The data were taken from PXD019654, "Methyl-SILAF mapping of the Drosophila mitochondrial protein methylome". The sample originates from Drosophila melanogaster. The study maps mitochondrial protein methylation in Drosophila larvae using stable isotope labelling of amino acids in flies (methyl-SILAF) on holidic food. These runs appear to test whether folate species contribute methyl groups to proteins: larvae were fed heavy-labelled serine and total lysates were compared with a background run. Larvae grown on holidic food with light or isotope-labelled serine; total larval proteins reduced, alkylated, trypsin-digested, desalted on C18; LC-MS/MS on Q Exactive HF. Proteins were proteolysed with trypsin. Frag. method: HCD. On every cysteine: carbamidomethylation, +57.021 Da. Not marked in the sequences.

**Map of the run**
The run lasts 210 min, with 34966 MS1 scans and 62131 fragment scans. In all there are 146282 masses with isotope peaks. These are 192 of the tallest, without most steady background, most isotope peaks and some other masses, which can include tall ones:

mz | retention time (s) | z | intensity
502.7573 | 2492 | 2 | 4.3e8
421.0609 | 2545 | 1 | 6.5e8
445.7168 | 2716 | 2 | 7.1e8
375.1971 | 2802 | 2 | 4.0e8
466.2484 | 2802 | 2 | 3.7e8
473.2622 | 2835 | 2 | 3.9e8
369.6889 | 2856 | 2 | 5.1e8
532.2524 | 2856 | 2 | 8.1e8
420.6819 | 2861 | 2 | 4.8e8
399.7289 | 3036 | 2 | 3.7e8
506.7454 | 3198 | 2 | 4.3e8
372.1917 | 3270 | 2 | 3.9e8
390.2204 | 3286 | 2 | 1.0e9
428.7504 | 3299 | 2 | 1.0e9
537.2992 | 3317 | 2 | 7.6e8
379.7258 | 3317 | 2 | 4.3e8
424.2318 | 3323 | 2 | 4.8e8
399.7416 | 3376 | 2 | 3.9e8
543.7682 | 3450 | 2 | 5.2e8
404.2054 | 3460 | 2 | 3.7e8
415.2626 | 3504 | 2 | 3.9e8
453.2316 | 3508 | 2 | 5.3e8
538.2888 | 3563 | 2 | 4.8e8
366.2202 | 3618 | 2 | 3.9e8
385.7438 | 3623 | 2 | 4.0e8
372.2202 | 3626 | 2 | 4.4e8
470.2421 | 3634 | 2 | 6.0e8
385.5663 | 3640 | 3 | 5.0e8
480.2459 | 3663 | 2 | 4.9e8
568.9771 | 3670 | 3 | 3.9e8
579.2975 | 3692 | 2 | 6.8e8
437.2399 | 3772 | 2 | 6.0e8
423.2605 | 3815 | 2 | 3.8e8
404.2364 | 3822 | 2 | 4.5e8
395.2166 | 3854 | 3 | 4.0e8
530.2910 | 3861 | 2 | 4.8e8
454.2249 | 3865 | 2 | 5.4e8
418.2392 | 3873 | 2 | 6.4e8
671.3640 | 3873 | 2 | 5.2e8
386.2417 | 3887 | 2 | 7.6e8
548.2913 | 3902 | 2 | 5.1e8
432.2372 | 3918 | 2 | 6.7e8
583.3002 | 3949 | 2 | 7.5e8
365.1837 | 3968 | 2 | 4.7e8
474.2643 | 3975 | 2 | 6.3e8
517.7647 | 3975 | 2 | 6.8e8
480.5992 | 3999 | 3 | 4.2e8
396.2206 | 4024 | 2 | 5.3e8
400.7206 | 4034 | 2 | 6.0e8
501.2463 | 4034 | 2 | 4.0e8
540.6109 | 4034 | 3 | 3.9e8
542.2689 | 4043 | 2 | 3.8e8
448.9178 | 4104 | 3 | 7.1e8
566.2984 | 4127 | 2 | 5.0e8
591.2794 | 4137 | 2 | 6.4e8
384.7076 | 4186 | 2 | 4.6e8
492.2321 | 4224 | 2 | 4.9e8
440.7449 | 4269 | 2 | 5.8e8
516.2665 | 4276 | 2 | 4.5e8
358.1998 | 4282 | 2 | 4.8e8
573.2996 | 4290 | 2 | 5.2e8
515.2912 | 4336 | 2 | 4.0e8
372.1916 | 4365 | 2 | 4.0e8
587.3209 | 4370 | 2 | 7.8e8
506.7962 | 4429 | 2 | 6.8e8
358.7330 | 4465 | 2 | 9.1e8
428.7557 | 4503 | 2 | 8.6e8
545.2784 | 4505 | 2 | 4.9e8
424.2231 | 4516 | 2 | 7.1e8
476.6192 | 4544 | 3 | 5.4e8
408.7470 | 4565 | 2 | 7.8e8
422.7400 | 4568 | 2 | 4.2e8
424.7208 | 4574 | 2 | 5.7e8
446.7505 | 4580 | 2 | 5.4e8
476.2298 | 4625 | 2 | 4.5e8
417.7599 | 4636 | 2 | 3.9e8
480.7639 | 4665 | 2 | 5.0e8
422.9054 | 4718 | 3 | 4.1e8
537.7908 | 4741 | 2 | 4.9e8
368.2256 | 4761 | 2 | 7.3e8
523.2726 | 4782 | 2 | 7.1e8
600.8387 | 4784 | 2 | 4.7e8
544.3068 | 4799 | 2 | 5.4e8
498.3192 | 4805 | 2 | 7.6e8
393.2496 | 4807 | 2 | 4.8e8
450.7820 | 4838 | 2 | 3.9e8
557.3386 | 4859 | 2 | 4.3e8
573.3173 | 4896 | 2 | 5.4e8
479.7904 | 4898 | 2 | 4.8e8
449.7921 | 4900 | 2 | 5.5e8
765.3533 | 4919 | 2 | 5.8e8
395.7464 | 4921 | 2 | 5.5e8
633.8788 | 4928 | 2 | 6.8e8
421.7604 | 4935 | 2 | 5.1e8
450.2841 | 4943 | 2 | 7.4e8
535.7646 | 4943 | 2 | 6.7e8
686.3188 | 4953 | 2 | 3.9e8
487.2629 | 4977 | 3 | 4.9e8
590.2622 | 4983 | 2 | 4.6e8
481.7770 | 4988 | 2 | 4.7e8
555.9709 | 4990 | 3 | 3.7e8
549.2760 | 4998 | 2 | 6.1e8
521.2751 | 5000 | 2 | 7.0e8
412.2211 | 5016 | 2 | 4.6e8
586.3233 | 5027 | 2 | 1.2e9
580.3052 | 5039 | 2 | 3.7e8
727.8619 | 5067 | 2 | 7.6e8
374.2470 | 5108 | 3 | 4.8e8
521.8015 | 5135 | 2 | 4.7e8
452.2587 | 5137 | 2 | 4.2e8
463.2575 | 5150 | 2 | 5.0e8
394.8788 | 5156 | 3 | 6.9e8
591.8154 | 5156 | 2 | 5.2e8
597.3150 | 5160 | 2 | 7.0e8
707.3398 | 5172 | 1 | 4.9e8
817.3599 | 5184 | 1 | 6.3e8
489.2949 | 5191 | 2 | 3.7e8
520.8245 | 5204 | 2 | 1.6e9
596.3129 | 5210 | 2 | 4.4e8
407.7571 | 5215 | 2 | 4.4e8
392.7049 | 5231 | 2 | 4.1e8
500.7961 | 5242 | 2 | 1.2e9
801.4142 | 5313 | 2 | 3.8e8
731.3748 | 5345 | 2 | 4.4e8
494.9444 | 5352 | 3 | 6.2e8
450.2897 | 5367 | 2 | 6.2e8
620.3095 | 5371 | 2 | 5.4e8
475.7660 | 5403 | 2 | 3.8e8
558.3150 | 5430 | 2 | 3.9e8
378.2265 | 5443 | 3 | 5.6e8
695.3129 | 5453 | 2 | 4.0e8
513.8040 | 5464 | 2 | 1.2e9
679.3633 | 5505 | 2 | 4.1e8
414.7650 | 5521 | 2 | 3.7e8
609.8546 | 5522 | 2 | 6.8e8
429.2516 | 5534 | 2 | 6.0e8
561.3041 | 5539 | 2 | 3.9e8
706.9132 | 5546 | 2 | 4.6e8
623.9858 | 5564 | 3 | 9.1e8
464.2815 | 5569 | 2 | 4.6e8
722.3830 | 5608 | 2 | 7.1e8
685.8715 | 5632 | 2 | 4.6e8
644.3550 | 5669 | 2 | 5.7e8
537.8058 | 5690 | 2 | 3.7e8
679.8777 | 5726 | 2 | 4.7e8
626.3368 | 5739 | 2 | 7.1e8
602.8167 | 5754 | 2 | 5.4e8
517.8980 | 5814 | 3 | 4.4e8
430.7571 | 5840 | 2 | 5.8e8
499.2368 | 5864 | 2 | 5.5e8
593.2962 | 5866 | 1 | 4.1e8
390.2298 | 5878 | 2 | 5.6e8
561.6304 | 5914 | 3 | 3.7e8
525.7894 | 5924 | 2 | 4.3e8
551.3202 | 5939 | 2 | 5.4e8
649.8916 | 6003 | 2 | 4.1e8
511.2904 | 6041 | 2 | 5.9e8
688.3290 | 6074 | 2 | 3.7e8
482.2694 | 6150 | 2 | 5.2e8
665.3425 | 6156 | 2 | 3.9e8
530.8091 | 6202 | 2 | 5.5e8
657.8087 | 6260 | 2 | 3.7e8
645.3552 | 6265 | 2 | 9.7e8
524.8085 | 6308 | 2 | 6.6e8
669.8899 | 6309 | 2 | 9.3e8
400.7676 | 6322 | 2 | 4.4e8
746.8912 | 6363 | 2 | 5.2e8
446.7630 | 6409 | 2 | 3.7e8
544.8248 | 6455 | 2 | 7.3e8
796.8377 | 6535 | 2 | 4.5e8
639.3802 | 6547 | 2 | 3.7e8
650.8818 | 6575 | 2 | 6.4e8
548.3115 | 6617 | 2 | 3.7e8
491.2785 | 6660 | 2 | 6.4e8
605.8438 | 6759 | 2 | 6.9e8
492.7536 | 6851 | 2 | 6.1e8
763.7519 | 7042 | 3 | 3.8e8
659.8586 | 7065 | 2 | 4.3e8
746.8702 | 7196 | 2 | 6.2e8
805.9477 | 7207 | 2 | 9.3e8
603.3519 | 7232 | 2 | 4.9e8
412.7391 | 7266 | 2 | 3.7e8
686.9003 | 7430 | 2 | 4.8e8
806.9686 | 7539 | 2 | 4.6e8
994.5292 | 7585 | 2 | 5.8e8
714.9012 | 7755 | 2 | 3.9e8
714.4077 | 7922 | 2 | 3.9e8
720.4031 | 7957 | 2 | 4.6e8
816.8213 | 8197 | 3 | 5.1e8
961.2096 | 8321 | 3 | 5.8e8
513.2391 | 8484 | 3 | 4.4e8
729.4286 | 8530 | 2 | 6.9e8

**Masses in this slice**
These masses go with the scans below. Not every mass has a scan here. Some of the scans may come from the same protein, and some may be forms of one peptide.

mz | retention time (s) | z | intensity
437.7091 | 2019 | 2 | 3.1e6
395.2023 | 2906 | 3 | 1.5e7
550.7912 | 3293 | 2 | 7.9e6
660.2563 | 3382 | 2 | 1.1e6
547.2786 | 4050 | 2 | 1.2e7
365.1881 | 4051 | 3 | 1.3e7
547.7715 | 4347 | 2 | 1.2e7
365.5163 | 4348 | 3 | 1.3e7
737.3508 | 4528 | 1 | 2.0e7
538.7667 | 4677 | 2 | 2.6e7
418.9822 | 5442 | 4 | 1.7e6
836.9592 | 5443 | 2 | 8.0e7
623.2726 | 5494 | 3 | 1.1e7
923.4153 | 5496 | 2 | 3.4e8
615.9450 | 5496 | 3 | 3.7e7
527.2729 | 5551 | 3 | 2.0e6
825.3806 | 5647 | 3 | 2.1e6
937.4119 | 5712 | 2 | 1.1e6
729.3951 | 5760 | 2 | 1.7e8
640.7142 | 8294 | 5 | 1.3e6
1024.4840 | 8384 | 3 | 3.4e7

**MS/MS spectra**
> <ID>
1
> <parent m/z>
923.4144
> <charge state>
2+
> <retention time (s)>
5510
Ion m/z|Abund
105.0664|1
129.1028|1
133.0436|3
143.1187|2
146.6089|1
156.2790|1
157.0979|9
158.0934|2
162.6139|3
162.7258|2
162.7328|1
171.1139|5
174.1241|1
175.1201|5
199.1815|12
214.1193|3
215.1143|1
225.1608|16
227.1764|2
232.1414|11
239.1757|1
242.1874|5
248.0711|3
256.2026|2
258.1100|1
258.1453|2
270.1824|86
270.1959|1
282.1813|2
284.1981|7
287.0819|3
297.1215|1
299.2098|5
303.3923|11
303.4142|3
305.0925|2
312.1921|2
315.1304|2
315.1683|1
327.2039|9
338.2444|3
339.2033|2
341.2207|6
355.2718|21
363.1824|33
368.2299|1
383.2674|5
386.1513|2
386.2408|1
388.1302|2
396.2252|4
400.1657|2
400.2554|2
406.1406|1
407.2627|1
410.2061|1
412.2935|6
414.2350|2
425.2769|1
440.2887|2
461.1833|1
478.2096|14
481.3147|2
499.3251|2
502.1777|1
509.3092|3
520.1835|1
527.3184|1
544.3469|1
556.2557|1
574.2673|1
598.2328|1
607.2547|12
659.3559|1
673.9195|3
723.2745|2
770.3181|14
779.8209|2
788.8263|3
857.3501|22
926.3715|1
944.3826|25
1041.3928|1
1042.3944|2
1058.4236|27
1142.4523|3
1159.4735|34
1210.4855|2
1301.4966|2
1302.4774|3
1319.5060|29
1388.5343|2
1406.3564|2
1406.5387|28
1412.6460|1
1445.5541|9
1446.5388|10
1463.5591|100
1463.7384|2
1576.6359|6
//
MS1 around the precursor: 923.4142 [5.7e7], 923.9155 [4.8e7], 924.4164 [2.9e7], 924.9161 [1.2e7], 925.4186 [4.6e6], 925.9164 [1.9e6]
Assignment: VGLIGSCTNSSYEDMGR (prob. 0.99)
What each peak is: {"y1": 175.1201, "y2": 232.1414, "y3": 363.1824, "y4": 478.2096, "y5": 607.2547, "y6": 770.3181, "y7": 857.3501, "y8": 944.3826, "y9": 1058.4236, "y10": 1159.4735, "y11": 1319.5060, "y12": 1406.5387, "y13": 1463.5591, "y14": 1576.6359, "y14++": 788.8263, "b2": 157.0979, "b3": 270.1824, "b4": 383.2674, "b5": 440.2887, "b6": 527.3184, "y1-NH3": 158.0934, "y2-NH3": 215.1143, "y4-NH3": 461.1833, "y8-H2O": 926.3715, "y9-NH3": 1041.3928, "y10-NH3": 1142.4523, "y11-H2O": 1301.4966, "y11-NH3": 1302.4774, "y12-H2O": 1388.5343, "y13-H2O": 1445.5541, "y13-NH3": 1446.5388, "y13-H2O++": 723.2745, "y14-H2O++": 779.8209, "b6-H2O": 509.3092, "a2": 129.1028, "a3": 242.1874, "a4": 355.2718, "a5": 412.2935, "a6": 499.3251, "int GL-CO": 143.1187, "int GL": 171.1139, "int LI-CO": 199.1815, "int LI": 227.1764, "int SC": 248.0711, "int IGS": 258.1453, "int GLI": 284.1981, "int GSC-H2O": 287.0819, "int GSC": 305.0925, "int GLIG": 341.2207, "int GSCT": 406.1406, "C(cam) immonium": 133.0436, "y9-NH3 iso1": 1042.3944}

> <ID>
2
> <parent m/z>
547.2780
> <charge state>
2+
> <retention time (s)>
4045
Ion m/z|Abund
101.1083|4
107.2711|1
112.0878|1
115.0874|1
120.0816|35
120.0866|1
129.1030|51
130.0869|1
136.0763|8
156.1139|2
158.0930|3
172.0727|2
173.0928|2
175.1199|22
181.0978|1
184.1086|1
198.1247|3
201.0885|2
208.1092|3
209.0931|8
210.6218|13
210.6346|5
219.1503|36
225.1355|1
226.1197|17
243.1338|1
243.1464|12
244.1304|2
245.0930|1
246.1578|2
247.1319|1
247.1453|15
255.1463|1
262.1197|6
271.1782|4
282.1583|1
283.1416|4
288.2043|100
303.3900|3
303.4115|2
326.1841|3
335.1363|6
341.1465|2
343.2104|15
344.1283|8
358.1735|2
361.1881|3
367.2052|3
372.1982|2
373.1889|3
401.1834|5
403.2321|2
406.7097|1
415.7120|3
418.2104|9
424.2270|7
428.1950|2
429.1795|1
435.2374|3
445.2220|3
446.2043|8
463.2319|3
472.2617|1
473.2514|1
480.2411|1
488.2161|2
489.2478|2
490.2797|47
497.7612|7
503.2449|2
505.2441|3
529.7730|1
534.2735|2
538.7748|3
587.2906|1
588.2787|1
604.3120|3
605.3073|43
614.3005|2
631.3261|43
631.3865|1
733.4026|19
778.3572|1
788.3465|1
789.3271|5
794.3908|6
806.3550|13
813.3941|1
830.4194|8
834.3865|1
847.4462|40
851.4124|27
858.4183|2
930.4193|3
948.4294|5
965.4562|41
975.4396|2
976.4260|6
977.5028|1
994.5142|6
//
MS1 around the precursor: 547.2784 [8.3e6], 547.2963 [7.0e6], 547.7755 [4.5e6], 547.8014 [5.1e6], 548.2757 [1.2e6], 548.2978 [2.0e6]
Assignment: KNGYPMDIR (prob. 0.99)
What each peak is: {"y1": 175.1199, "y2": 288.2043, "y3": 403.2321, "y4": 534.2735, "y5": 631.3261, "y6": 794.3908, "y7": 851.4124, "y8": 965.4562, "b2": 243.1464, "b4": 463.2319, "b7": 806.3550, "y1-NH3": 158.0930, "y2-NH3": 271.1782, "y5-NH3": 614.3005, "y7-NH3": 834.3865, "y8-NH3": 948.4294, "b2-H2O": 225.1355, "b2-NH3": 226.1197, "b3-H2O": 282.1583, "b3-NH3": 283.1416, "b4-H2O": 445.2220, "b4-NH3": 446.2043, "b7-H2O": 788.3465, "b7-NH3": 789.3271, "a1": 101.1083, "a4": 435.2374, "a7": 778.3572, "int NG": 172.0727, "int NGY": 335.1363, "int PMD": 344.1283, "R-NH3 immonium": 112.0878, "Y immonium": 136.0763}
Probably co-isolated: VFNKDFPAR, 2+, precursor 547.30. Ions: y2 246.1578, b2 247.1453, y3 343.2104, b3 361.1881, y4 490.2797, b5 604.3120, y5 605.3073, y6 733.4026, y7 847.4462, y8 994.5142

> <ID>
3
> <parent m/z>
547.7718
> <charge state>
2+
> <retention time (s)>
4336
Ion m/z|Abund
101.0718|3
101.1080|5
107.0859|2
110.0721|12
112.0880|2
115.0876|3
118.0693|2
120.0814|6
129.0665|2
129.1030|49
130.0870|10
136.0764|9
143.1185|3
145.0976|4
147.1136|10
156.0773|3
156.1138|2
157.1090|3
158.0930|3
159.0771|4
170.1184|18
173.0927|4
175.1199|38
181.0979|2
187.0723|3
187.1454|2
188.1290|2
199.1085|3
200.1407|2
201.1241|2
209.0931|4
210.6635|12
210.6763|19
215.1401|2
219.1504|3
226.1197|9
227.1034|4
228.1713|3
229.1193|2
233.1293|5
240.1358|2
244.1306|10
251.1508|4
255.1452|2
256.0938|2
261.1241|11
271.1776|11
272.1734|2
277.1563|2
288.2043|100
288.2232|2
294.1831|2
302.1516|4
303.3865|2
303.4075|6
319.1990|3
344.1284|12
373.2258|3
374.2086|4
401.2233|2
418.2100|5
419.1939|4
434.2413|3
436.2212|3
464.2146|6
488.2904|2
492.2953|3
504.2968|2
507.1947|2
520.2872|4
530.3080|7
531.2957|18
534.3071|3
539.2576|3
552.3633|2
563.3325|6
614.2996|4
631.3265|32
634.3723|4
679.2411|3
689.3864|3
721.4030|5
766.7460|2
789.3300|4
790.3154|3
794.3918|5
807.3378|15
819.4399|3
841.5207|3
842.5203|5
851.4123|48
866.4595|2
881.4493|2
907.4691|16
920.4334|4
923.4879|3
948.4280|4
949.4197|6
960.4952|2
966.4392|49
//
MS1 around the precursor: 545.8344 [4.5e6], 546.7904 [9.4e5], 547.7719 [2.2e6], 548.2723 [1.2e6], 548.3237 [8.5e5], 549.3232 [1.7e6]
Compared with scan 2, this peptide measures about 0.99 Da heavier. Recurring here: that scan's y1, y2, y5, y6 and y7. Shifted by that mass: that scan's b2 to 244.1306, b4 to 464.2146, b7 to 807.3378, y8 to 966.4392.
Assignment: KN[+0.9840]GYPMDIR (prob. 0.99)
What each peak is: {"y1": 175.1199, "y2": 288.2043, "y5": 631.3265, "y6": 794.3918, "y7": 851.4123, "y8": 966.4392, "b2": 244.1306, "b4": 464.2146, "b7": 807.3378, "y1-H2O": 157.1090, "y1-NH3": 158.0930, "y2-NH3": 271.1776, "y5-NH3": 614.2996, "y8-H2O": 948.4280, "y8-NH3": 949.4197, "b2-H2O": 226.1197, "b2-NH3": 227.1034, "b7-H2O": 789.3300, "b7-NH3": 790.3154, "a1": 101.1080, "a4": 436.2212, "prec-NH3++": 539.2576, "int DI-CO": 201.1241, "int DI": 229.1193, "int YP-CO": 233.1293, "int YP": 261.1241, "int PMD": 344.1284, "int YPMD": 507.1947, "R-NH3 immonium": 112.0880, "Y immonium": 136.0764}

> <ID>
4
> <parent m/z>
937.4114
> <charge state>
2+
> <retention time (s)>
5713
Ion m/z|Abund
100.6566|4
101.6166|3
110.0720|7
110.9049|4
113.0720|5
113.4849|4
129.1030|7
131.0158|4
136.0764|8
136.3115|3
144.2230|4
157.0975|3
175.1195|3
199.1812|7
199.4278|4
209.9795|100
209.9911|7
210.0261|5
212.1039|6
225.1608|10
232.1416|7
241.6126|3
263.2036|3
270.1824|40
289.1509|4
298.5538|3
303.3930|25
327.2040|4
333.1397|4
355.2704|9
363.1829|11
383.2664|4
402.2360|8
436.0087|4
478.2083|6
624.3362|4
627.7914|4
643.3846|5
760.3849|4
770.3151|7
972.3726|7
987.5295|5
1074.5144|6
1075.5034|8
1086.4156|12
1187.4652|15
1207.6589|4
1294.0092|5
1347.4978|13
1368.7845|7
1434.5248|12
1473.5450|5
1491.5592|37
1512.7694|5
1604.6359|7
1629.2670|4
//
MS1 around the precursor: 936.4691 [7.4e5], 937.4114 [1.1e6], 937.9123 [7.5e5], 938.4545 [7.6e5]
Assignment: VGLIGSCTNS[+27.9949]SYEDMGR (prob. 0.45) / VGLIGSCTNSS[+27.9949]YEDMGR (prob. 0.45)
What each peak is (best match): {"y1": 175.1195, "y2": 232.1416, "y3": 363.1829, "y4": 478.2083, "y6": 770.3151, "y8": 972.3726, "y9": 1086.4156, "y10": 1187.4652, "y11": 1347.4978, "y12": 1434.5248, "y13": 1491.5592, "y14": 1604.6359, "b2": 157.0975, "b3": 270.1824, "b4": 383.2664, "y13-H2O": 1473.5450, "a2": 129.1030, "a4": 355.2704, "Y immonium": 136.0764}

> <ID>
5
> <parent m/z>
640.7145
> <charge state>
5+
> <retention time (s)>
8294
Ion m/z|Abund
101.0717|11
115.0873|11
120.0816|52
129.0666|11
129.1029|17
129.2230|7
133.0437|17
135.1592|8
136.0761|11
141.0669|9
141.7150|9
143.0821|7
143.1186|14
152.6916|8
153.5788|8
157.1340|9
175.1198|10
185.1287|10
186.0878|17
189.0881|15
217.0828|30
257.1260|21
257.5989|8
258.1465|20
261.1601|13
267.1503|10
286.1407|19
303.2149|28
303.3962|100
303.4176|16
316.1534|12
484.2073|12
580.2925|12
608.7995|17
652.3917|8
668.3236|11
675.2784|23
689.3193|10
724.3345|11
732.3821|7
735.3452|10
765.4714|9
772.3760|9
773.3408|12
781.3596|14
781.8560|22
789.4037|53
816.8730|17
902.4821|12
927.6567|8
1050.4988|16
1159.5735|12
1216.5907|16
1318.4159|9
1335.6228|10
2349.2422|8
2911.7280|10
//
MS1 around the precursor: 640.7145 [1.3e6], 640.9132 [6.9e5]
Assignment: DGISEVFDKFGGTVLANACGPCIGQWDRK isolated at M+2 (prob. 0.90)
What each peak is: {"y2": 303.2149, "y5": 732.3821, "y6": 789.4037, "y7": 902.4821, "y9": 1159.5735, "y9++": 580.2925, "y10": 1216.5907, "y10++": 608.7995, "y12++": 724.3345, "y13++": 781.3596, "y14++": 816.8730, "y18+++": 668.3236, "b3": 286.1407, "y1-H2O": 129.1029, "y6-NH3": 772.3760, "b5-H2O": 484.2073, "b13-H2O": 1335.6228, "a3": 258.1465, "int ANA": 257.1260, "int SEV": 316.1534, "Q immonium": 101.0717, "F immonium": 120.0816, "C(cam) immonium": 133.0437, "y13++ iso1": 781.8560}

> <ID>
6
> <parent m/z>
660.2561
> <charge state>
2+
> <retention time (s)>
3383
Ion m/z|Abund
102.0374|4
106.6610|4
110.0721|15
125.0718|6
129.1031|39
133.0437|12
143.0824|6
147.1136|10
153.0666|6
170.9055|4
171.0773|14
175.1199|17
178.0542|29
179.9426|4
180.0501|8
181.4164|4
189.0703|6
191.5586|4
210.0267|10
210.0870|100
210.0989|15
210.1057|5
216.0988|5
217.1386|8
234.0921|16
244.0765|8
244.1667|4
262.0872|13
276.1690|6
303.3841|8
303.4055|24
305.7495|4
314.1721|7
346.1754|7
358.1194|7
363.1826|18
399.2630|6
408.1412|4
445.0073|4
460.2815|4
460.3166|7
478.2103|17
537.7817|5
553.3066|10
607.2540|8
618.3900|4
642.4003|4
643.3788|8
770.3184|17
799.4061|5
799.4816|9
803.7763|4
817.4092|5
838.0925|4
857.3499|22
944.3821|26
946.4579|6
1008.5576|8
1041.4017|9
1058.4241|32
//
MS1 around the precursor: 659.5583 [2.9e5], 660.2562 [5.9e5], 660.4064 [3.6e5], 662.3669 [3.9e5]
Compared with scan 1, this peptide measures about 526.32 Da lighter. Recurring here: that scan's y1, y3, y4, y5, y6, y7, y8 and y9.
Assignment: CTNSSYEDMGR (prob. 0.99)
What each peak is: {"y1": 175.1199, "y3": 363.1826, "y4": 478.2103, "y5": 607.2540, "y6": 770.3184, "y7": 857.3499, "y8": 944.3821, "y9": 1058.4241, "b2": 262.0872, "y9-NH3": 1041.4017, "b2-H2O": 244.0765, "b3-H2O": 358.1194, "a1": 133.0437, "a2": 234.0921, "int YED": 408.1412}

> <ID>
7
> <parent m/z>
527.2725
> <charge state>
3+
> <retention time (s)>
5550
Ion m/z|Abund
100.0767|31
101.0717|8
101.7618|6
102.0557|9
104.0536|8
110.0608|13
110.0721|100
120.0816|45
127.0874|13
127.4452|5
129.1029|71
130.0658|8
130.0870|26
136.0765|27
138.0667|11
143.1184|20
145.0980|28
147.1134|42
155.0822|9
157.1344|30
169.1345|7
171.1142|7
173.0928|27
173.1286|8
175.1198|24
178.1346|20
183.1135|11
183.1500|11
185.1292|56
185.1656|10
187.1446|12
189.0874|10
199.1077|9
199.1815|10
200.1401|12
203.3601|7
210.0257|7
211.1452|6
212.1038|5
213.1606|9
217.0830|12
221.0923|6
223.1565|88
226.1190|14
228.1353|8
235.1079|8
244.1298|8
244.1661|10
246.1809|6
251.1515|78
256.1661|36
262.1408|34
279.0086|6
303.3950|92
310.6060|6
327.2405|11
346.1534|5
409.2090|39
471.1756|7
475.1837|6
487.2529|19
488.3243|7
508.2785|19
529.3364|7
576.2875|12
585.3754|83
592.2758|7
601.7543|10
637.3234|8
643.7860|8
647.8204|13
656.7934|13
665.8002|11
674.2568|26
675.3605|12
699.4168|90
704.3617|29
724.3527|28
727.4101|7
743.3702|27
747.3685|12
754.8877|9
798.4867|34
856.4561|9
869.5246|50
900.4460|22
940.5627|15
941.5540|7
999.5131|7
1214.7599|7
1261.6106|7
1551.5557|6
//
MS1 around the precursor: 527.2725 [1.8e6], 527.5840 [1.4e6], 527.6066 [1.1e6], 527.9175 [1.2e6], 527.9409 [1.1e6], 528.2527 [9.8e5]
Assignment: ATIERDGISEVFDK (prob. 0.99)
What each peak is: {"y1": 147.1134, "y2": 262.1408, "y3": 409.2090, "y4": 508.2785, "y5": 637.3234, "y6": 724.3527, "y11++": 647.8204, "y12++": 704.3617, "y13++": 754.8877, "b2": 173.0928, "b7": 743.3702, "b8": 856.4561, "y1-H2O": 129.1029, "y1-NH3": 130.0870, "y2-H2O": 244.1298, "b2-H2O": 155.0822, "a2": 145.0980, "E immonium": 102.0557, "F immonium": 120.0816}

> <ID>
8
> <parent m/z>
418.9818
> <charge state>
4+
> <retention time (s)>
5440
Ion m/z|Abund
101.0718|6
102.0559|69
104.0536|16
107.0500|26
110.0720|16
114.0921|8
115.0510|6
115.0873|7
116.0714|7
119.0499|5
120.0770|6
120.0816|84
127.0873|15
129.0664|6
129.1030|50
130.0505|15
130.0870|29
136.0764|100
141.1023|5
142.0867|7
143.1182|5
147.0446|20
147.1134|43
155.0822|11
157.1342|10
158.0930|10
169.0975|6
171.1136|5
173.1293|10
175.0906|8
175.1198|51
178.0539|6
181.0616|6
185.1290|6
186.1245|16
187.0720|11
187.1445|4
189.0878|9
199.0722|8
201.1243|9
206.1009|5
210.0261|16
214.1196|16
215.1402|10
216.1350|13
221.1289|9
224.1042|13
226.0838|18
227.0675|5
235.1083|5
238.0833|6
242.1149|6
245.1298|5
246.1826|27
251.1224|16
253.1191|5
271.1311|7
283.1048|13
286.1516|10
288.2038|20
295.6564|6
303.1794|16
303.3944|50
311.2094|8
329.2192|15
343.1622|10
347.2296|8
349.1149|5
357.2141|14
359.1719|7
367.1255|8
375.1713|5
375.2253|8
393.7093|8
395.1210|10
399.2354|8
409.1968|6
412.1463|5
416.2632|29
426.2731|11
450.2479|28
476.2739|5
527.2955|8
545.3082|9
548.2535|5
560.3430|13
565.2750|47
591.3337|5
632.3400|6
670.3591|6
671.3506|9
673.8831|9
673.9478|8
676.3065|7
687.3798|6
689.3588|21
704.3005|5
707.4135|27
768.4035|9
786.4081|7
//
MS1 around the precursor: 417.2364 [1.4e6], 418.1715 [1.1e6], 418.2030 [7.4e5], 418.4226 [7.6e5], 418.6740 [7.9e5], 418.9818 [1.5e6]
Assignment: SKIPFNVTPGSEQIR (prob. 0.99)
What each peak is: {"y1": 175.1198, "y2": 288.2038, "y3": 416.2632, "y4": 545.3082, "y5": 632.3400, "y6": 689.3588, "y7": 786.4081, "y7++": 393.7093, "b2": 216.1350, "b3": 329.2192, "b4": 426.2731, "b6": 687.3798, "y1-NH3": 158.0930, "y3-NH3": 399.2354, "y4-H2O": 527.2955, "y6-H2O": 671.3506, "y7-H2O": 768.4035, "b3-H2O": 311.2094, "b6-NH3": 670.3591, "int PGS-H2O": 224.1042, "int PGS": 242.1149, "int TPGS": 343.1622, "int PFN": 359.1719, "Q immonium": 101.0718, "E immonium": 102.0559, "F immonium": 120.0816}

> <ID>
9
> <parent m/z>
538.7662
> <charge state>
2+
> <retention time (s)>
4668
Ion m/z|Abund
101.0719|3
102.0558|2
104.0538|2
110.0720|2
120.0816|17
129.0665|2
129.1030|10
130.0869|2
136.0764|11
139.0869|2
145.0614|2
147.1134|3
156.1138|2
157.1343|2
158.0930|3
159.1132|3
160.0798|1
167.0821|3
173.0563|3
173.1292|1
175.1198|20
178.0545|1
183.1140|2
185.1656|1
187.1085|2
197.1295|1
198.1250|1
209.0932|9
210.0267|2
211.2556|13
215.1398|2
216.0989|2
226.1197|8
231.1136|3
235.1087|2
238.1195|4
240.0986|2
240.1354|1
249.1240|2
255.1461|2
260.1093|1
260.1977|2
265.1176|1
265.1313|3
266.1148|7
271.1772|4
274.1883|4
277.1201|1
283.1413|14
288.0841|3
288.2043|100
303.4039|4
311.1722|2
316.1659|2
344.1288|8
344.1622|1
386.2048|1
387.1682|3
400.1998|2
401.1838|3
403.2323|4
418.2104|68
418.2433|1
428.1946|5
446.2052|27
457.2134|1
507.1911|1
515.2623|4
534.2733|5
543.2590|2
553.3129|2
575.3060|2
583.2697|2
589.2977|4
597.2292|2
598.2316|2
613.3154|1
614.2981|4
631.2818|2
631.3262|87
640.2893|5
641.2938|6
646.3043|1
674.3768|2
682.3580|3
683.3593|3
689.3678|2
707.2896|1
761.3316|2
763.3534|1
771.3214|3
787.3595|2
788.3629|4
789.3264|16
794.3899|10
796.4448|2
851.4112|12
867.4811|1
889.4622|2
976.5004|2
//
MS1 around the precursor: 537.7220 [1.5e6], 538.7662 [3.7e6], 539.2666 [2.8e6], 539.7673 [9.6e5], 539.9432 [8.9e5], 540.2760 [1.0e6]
Compared with scan 2, the neutral mass is about 17.02 Da lighter. Recurring here: scan 2's y1, y2, y3, y4, y5, y6 and y7. Shifted by that mass: scan 2's b2 to 226.1197, b4 to 446.2052, b7 to 789.3264.
Assignment: KN[-17.0265]GYPMDIR (prob. 0.75)
What each peak is: {"y1": 175.1198, "y2": 288.2043, "y3": 403.2323, "y4": 534.2733, "y5": 631.3262, "y5++": 316.1659, "y6": 794.3899, "y7": 851.4112, "b2": 226.1197, "b3": 283.1413, "b4": 446.2052, "b5": 543.2590, "b7": 789.3264, "y1-NH3": 158.0930, "y2-NH3": 271.1772, "y3-NH3": 386.2048, "y5-H2O": 613.3154, "y5-NH3": 614.2981, "b2-NH3": 209.0932, "b3-H2O": 265.1313, "b3-NH3": 266.1148, "b4-H2O": 428.1946, "b7-H2O": 771.3214, "a2": 198.1250, "a3": 255.1461, "a4": 418.2104, "a5": 515.2623, "a7": 761.3316, "int PMD": 344.1288, "int PMDI": 457.2134, "int YPMD": 507.1911, "M immonium": 104.0538, "Y immonium": 136.0764}

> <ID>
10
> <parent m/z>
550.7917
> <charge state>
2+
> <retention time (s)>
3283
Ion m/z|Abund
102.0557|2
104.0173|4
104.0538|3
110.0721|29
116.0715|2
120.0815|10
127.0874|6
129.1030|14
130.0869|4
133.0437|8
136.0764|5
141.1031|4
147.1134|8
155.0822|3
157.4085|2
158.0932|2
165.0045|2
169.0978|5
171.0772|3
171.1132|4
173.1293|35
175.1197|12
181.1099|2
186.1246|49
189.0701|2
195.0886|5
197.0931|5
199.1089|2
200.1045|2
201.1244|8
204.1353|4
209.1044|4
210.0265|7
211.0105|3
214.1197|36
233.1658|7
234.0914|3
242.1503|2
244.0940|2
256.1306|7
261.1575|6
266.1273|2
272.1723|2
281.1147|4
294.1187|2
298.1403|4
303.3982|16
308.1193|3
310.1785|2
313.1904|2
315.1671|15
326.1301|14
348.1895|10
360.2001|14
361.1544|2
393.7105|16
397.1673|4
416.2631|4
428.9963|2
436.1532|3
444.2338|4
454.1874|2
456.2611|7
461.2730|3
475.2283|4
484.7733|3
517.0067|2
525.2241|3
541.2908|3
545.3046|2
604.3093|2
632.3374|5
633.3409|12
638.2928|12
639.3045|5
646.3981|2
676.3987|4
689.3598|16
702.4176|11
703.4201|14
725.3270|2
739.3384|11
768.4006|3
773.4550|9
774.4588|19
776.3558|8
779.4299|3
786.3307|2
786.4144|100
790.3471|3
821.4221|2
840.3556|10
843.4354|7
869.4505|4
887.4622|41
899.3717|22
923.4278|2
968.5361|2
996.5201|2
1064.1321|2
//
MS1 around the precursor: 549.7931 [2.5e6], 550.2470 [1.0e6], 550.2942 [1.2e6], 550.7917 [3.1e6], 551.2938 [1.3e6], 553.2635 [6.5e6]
Relative to scan 8, this peptide measures about 572.33 Da lighter. The peaks in common include scan 8's y1, y3, y4, y5, y6, y7 and y7++.
Assignment: NVTPGSEQIR (prob. 0.99)
What each peak is: {"y1": 175.1197, "y3": 416.2631, "y4": 545.3046, "y5": 632.3374, "y6": 689.3598, "y7": 786.4144, "y7++": 393.7105, "y8": 887.4622, "y8++": 444.2338, "b2": 214.1197, "b3": 315.1671, "y1-NH3": 158.0932, "y7-H2O": 768.4006, "y8-H2O": 869.4505, "b2-NH3": 197.0931, "b3-NH3": 298.1403, "a2": 186.1246, "int TPG": 256.1306, "E immonium": 102.0557}

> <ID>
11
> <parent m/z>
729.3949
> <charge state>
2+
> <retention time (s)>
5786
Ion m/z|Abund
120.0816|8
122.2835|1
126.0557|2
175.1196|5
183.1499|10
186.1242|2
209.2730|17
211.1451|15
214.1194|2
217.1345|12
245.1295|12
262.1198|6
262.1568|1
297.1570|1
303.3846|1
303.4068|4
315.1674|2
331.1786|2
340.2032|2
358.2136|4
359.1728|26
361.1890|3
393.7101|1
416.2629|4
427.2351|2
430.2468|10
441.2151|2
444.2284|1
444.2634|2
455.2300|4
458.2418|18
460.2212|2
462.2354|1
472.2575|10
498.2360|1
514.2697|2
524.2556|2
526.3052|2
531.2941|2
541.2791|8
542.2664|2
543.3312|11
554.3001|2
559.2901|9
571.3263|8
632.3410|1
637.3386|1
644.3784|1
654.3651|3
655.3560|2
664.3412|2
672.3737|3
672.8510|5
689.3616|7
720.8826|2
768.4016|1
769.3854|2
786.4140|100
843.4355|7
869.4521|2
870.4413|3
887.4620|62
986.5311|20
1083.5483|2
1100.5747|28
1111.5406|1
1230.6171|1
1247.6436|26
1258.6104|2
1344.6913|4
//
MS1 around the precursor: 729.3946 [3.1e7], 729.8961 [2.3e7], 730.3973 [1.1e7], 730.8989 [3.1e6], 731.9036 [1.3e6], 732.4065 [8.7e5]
Compared with scan 8, the neutral mass is about 215.12 Da lighter. Recurring here: scan 8's y1, y3, y5, y6, y7 and y7++. Moved by the same mass: scan 8's b4 to 211.1451 (b2 here), b6 to 472.2575 (b4 here).
Assignment: IPFNVTPGSEQIR (prob. 0.99)
What each peak is: {"y1": 175.1196, "y3": 416.2629, "y5": 632.3410, "y6": 689.3616, "y7": 786.4140, "y7++": 393.7101, "y8": 887.4620, "y9": 986.5311, "y10": 1100.5747, "y11": 1247.6436, "y12": 1344.6913, "y12++": 672.8510, "b2": 211.1451, "b3": 358.2136, "b4": 472.2575, "b5": 571.3263, "b6": 672.3737, "y7-H2O": 768.4016, "y7-NH3": 769.3854, "y8-H2O": 869.4521, "y8-NH3": 870.4413, "y10-NH3": 1083.5483, "y11-NH3": 1230.6171, "y12-NH3++": 664.3412, "b3-H2O": 340.2032, "b4-NH3": 455.2300, "b5-NH3": 554.3001, "b6-H2O": 654.3651, "a2": 183.1499, "a4": 444.2634, "a5": 543.3312, "a6": 644.3784, "prec-NH3++": 720.8826, "int NV-CO": 186.1242, "int NV": 214.1194, "int PF-CO": 217.1345, "int PF": 245.1295, "int FN": 262.1198, "int NVT-H2O": 297.1570, "int NVT": 315.1674, "int PFN": 359.1728, "int FNV": 361.1890, "int PFNV": 458.2418, "int FNVT": 462.2354, "int PFNVT": 559.2901, "F immonium": 120.0816}

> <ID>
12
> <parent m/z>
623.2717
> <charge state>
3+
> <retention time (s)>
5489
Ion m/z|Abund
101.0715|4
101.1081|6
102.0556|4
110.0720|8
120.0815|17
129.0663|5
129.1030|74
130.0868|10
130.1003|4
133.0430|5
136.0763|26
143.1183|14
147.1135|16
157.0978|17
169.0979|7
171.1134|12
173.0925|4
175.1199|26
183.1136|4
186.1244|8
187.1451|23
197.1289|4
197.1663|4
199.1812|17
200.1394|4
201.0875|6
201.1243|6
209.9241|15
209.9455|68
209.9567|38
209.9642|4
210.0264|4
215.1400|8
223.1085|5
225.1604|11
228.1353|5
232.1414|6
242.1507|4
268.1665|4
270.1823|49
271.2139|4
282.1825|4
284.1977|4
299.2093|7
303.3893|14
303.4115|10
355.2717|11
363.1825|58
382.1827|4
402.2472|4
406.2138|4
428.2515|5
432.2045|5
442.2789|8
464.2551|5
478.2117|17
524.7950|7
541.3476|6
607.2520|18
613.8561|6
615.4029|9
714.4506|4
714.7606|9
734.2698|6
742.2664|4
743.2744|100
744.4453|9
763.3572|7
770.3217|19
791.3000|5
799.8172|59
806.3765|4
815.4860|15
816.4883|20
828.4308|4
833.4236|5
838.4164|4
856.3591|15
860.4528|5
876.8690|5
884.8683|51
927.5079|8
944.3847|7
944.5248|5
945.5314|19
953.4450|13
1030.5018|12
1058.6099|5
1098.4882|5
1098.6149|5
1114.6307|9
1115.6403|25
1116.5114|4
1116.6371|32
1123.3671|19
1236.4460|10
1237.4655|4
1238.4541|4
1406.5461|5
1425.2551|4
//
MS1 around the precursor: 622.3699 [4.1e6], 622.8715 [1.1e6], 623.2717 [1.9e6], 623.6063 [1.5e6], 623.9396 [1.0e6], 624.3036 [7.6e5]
Assignment: not identified

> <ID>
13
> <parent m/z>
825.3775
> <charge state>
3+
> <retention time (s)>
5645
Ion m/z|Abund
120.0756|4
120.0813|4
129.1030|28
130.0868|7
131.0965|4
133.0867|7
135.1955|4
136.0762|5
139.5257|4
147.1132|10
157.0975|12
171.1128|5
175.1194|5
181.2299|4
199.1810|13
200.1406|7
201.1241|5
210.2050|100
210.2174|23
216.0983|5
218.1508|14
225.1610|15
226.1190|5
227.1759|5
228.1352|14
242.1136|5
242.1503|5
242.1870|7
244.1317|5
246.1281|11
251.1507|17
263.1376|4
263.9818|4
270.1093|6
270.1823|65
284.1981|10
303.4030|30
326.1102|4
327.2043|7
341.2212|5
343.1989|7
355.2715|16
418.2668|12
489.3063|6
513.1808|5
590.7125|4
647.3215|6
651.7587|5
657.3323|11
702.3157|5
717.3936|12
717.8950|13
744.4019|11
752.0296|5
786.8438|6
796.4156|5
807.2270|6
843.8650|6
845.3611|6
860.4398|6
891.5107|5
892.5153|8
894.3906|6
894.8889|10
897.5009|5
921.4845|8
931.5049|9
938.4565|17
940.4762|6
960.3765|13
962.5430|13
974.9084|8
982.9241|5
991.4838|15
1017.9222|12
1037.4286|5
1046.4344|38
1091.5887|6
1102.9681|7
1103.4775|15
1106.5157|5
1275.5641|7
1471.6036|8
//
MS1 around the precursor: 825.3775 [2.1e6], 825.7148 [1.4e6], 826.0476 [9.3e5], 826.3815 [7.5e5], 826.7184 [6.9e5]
Assignment: VGLIGSCTNSSYED[-18.0106]M[+15.9949]GRCASIAK (prob. 0.35)
What each peak is: {"y1": 147.1132, "y2": 218.1508, "y4": 418.2668, "y5": 489.3063, "y10": 1106.5157, "y14++": 786.8438, "y15++": 843.8650, "y16++": 894.3906, "y18++": 1017.9222, "y19++": 1046.4344, "y20++": 1102.9681, "b2": 157.0975, "b3": 270.1823, "y1-NH3": 130.0868, "y2-H2O": 200.1406, "y2-NH3": 201.1241, "y9-H2O": 991.4838, "y19-H2O++": 1037.4286, "a2": 129.1030, "a3": 242.1870, "int GLI": 284.1981, "int GLIG": 341.2212, "int ASIA": 343.1989, "Y immonium": 136.0762, "y16++ iso1": 894.8889, "y20++ iso1": 1103.4775}

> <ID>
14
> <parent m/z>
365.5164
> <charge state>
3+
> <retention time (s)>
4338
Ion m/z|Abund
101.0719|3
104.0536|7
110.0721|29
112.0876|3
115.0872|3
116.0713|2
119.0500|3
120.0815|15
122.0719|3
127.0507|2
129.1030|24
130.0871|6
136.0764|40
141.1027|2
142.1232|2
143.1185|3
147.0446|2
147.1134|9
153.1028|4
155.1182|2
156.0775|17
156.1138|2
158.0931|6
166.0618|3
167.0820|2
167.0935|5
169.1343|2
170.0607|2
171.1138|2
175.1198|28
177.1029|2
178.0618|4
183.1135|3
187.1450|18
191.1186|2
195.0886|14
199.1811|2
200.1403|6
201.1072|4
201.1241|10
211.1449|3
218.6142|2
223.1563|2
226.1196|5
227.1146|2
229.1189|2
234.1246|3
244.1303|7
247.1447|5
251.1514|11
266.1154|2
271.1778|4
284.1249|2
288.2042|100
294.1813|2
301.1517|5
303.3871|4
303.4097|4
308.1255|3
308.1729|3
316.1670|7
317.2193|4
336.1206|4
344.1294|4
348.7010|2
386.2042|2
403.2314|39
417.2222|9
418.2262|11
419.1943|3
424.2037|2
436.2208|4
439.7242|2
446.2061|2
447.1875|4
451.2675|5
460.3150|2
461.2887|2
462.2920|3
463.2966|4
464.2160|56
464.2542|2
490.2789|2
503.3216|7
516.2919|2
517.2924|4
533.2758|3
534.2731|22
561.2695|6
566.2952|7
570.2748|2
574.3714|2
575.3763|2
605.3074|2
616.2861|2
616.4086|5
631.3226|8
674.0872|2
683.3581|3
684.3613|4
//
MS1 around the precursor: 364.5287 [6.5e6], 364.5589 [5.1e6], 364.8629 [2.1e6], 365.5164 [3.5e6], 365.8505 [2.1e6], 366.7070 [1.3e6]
The same neutral mass as scan 3, in a different charge state and at about the same time. Recurring here: scan 3's b2, b4, y1, y2 and y5.
Assignment: KN[+0.9840]GYPMDIR (prob. 0.99)
What each peak is: {"y1": 175.1198, "y2": 288.2042, "y3": 403.2314, "y4": 534.2731, "y5": 631.3226, "y5++": 316.1670, "b2": 244.1303, "b3": 301.1517, "b4": 464.2160, "b5": 561.2695, "y1-NH3": 158.0931, "y2-NH3": 271.1778, "y3-NH3": 386.2042, "b2-H2O": 226.1196, "b3-NH3": 284.1249, "b4-H2O": 446.2061, "b4-NH3": 447.1875, "a4": 436.2208, "a5": 533.2758, "int DI-CO": 201.1241, "int DI": 229.1189, "int N[+0.9840]GY": 336.1206, "int PMD": 344.1294, "M immonium": 104.0536, "R-NH3 immonium": 112.0876, "Y immonium": 136.0764}

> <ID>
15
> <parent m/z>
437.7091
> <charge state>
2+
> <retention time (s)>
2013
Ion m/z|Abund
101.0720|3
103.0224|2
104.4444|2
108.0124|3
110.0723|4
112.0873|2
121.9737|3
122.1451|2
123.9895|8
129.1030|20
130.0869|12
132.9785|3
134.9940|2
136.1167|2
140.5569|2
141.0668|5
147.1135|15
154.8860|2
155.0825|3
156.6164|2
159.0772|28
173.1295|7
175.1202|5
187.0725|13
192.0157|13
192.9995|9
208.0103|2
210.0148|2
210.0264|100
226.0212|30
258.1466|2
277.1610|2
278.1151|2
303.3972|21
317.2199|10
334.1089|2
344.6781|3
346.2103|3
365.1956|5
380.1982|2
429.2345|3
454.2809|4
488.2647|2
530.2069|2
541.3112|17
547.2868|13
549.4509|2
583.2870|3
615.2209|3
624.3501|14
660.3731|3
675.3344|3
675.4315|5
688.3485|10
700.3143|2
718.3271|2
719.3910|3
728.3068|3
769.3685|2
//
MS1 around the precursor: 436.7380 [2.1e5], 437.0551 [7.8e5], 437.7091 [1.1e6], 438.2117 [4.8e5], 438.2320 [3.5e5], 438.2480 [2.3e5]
Assignment: DAM[+15.9949]SHGLK (prob. 0.99)
What each peak is: {"y1": 147.1135, "y3": 317.2199, "y4": 454.2809, "y5": 541.3112, "y6": 688.3485, "y6++": 344.6781, "y7++": 380.1982, "b2": 187.0725, "b3": 334.1089, "b6": 615.2209, "b7": 728.3068, "y1-H2O": 129.1030, "y1-NH3": 130.0869, "y6-CH4SO": 624.3501, "a2": 159.0772, "a7": 700.3143, "H immonium": 110.0723}

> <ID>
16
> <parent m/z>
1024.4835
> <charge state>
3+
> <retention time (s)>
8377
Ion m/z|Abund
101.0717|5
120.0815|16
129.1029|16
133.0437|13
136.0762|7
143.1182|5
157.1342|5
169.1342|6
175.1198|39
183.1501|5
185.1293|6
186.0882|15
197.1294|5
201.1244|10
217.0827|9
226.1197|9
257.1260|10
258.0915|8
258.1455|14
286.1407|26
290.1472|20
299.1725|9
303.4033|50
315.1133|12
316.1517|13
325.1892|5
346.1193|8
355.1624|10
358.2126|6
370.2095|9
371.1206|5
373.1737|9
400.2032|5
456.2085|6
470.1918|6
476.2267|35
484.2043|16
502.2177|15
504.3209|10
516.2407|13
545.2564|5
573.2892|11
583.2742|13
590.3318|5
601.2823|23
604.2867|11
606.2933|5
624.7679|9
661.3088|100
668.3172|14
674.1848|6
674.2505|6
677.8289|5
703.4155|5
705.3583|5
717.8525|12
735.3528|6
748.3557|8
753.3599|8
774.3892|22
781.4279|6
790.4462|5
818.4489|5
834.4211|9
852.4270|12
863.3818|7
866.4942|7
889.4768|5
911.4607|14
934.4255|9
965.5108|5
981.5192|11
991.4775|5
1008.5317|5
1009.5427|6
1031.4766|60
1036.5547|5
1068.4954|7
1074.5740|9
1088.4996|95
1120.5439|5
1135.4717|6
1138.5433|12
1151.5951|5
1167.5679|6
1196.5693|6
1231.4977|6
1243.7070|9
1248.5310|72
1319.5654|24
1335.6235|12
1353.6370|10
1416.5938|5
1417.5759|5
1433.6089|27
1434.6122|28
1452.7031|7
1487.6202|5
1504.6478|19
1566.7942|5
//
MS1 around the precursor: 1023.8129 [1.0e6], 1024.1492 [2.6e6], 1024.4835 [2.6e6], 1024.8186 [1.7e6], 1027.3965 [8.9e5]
Assignment: DGISEVFDKFGGTVLANACGPCIGQWDR isolated at M+2 (prob. 0.99)
What each peak is: {"y1": 175.1198, "y2": 290.1472, "y3": 476.2267, "y4": 604.2867, "y5": 661.3088, "y6": 774.3892, "y7": 934.4255, "y8": 1031.4766, "y8++": 516.2407, "y9": 1088.4996, "y10": 1248.5310, "y10++": 624.7679, "y11": 1319.5654, "y12": 1433.6089, "y13": 1504.6478, "b3": 286.1407, "b4": 373.1737, "b5": 502.2177, "b6": 601.2823, "b7": 748.3557, "b8": 863.3818, "b9": 991.4775, "b10": 1138.5433, "b13": 1353.6370, "b14": 1452.7031, "b18++": 911.4607, "y10-NH3": 1231.4977, "y12-NH3": 1416.5938, "y13-NH3": 1487.6202, "b4-H2O": 355.1624, "b5-H2O": 484.2043, "b6-H2O": 583.2742, "b10-H2O": 1120.5439, "b13-H2O": 1335.6235, "b13-H2O++": 668.3172, "b14-H2O++": 717.8525, "a3": 258.1455, "a6": 573.2892, "int LA-CO": 157.1342, "int LA": 185.1293, "int AN": 186.0882, "int IS": 201.1244, "int SE": 217.0827, "int ANA": 257.1260, "int PC": 258.0915, "int LAN": 299.1725, "int CGP": 315.1133, "int SEV": 316.1517, "int NAC": 346.1193, "int LANA": 370.2095, "Q immonium": 101.0717, "F immonium": 120.0815, "C(cam) immonium": 133.0437, "y12 iso1": 1434.6122}

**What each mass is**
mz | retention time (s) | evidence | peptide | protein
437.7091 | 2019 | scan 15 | DAM[+15.9949]SHGLK | mAcon1
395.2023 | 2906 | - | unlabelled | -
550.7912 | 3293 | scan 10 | NVTPGSEQIR | mAcon1
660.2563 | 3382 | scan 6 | CTNSSYEDMGR | mAcon1
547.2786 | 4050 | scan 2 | KNGYPMDIR | mAcon1
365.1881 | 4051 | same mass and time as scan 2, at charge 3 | KNGYPMDIR | mAcon1
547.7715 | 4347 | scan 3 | KN[+0.9840]GYPMDIR | mAcon1
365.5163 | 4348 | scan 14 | KN[+0.9840]GYPMDIR | mAcon1
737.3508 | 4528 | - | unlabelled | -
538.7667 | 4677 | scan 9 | KN[-17.0265]GYPMDIR (uncertain) | mAcon1, if the peptide is right
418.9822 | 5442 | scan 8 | SKIPFNVTPGSEQIR | mAcon1
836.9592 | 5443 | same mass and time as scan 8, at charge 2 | SKIPFNVTPGSEQIR | mAcon1
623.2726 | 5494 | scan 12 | unlabelled | -
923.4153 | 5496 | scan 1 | VGLIGSCTNSSYEDMGR | mAcon1
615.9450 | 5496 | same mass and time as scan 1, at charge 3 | VGLIGSCTNSSYEDMGR | mAcon1
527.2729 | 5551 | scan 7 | ATIERDGISEVFDK | mAcon1
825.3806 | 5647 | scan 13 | VGLIGSCTNSSYED[-18.0106]M[+15.9949]GRCASIAK (only a guess) | mAcon1, if the peptide is right
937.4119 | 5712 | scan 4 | VGLIGSCTNS[+27.9949]SYEDMGR (site uncertain) | mAcon1
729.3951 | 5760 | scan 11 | IPFNVTPGSEQIR | mAcon1
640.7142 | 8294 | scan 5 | DGISEVFDKFGGTVLANACGPCIGQWDRK isolated at M+2 | mAcon1
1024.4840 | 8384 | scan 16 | DGISEVFDKFGGTVLANACGPCIGQWDR isolated at M+2 | mAcon1

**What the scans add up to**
- Scans 1, 2, 3, 4, 5, 6, 7, 8, 10, 11, 14, 15 and 16: 10 peptides of Aconitate hydratase, mitochondrial (mAcon1, Q9VIE8). These scans cover residues 378-403 and 410-466 of its 787 residues. Scans 9 and 13 may belong here too.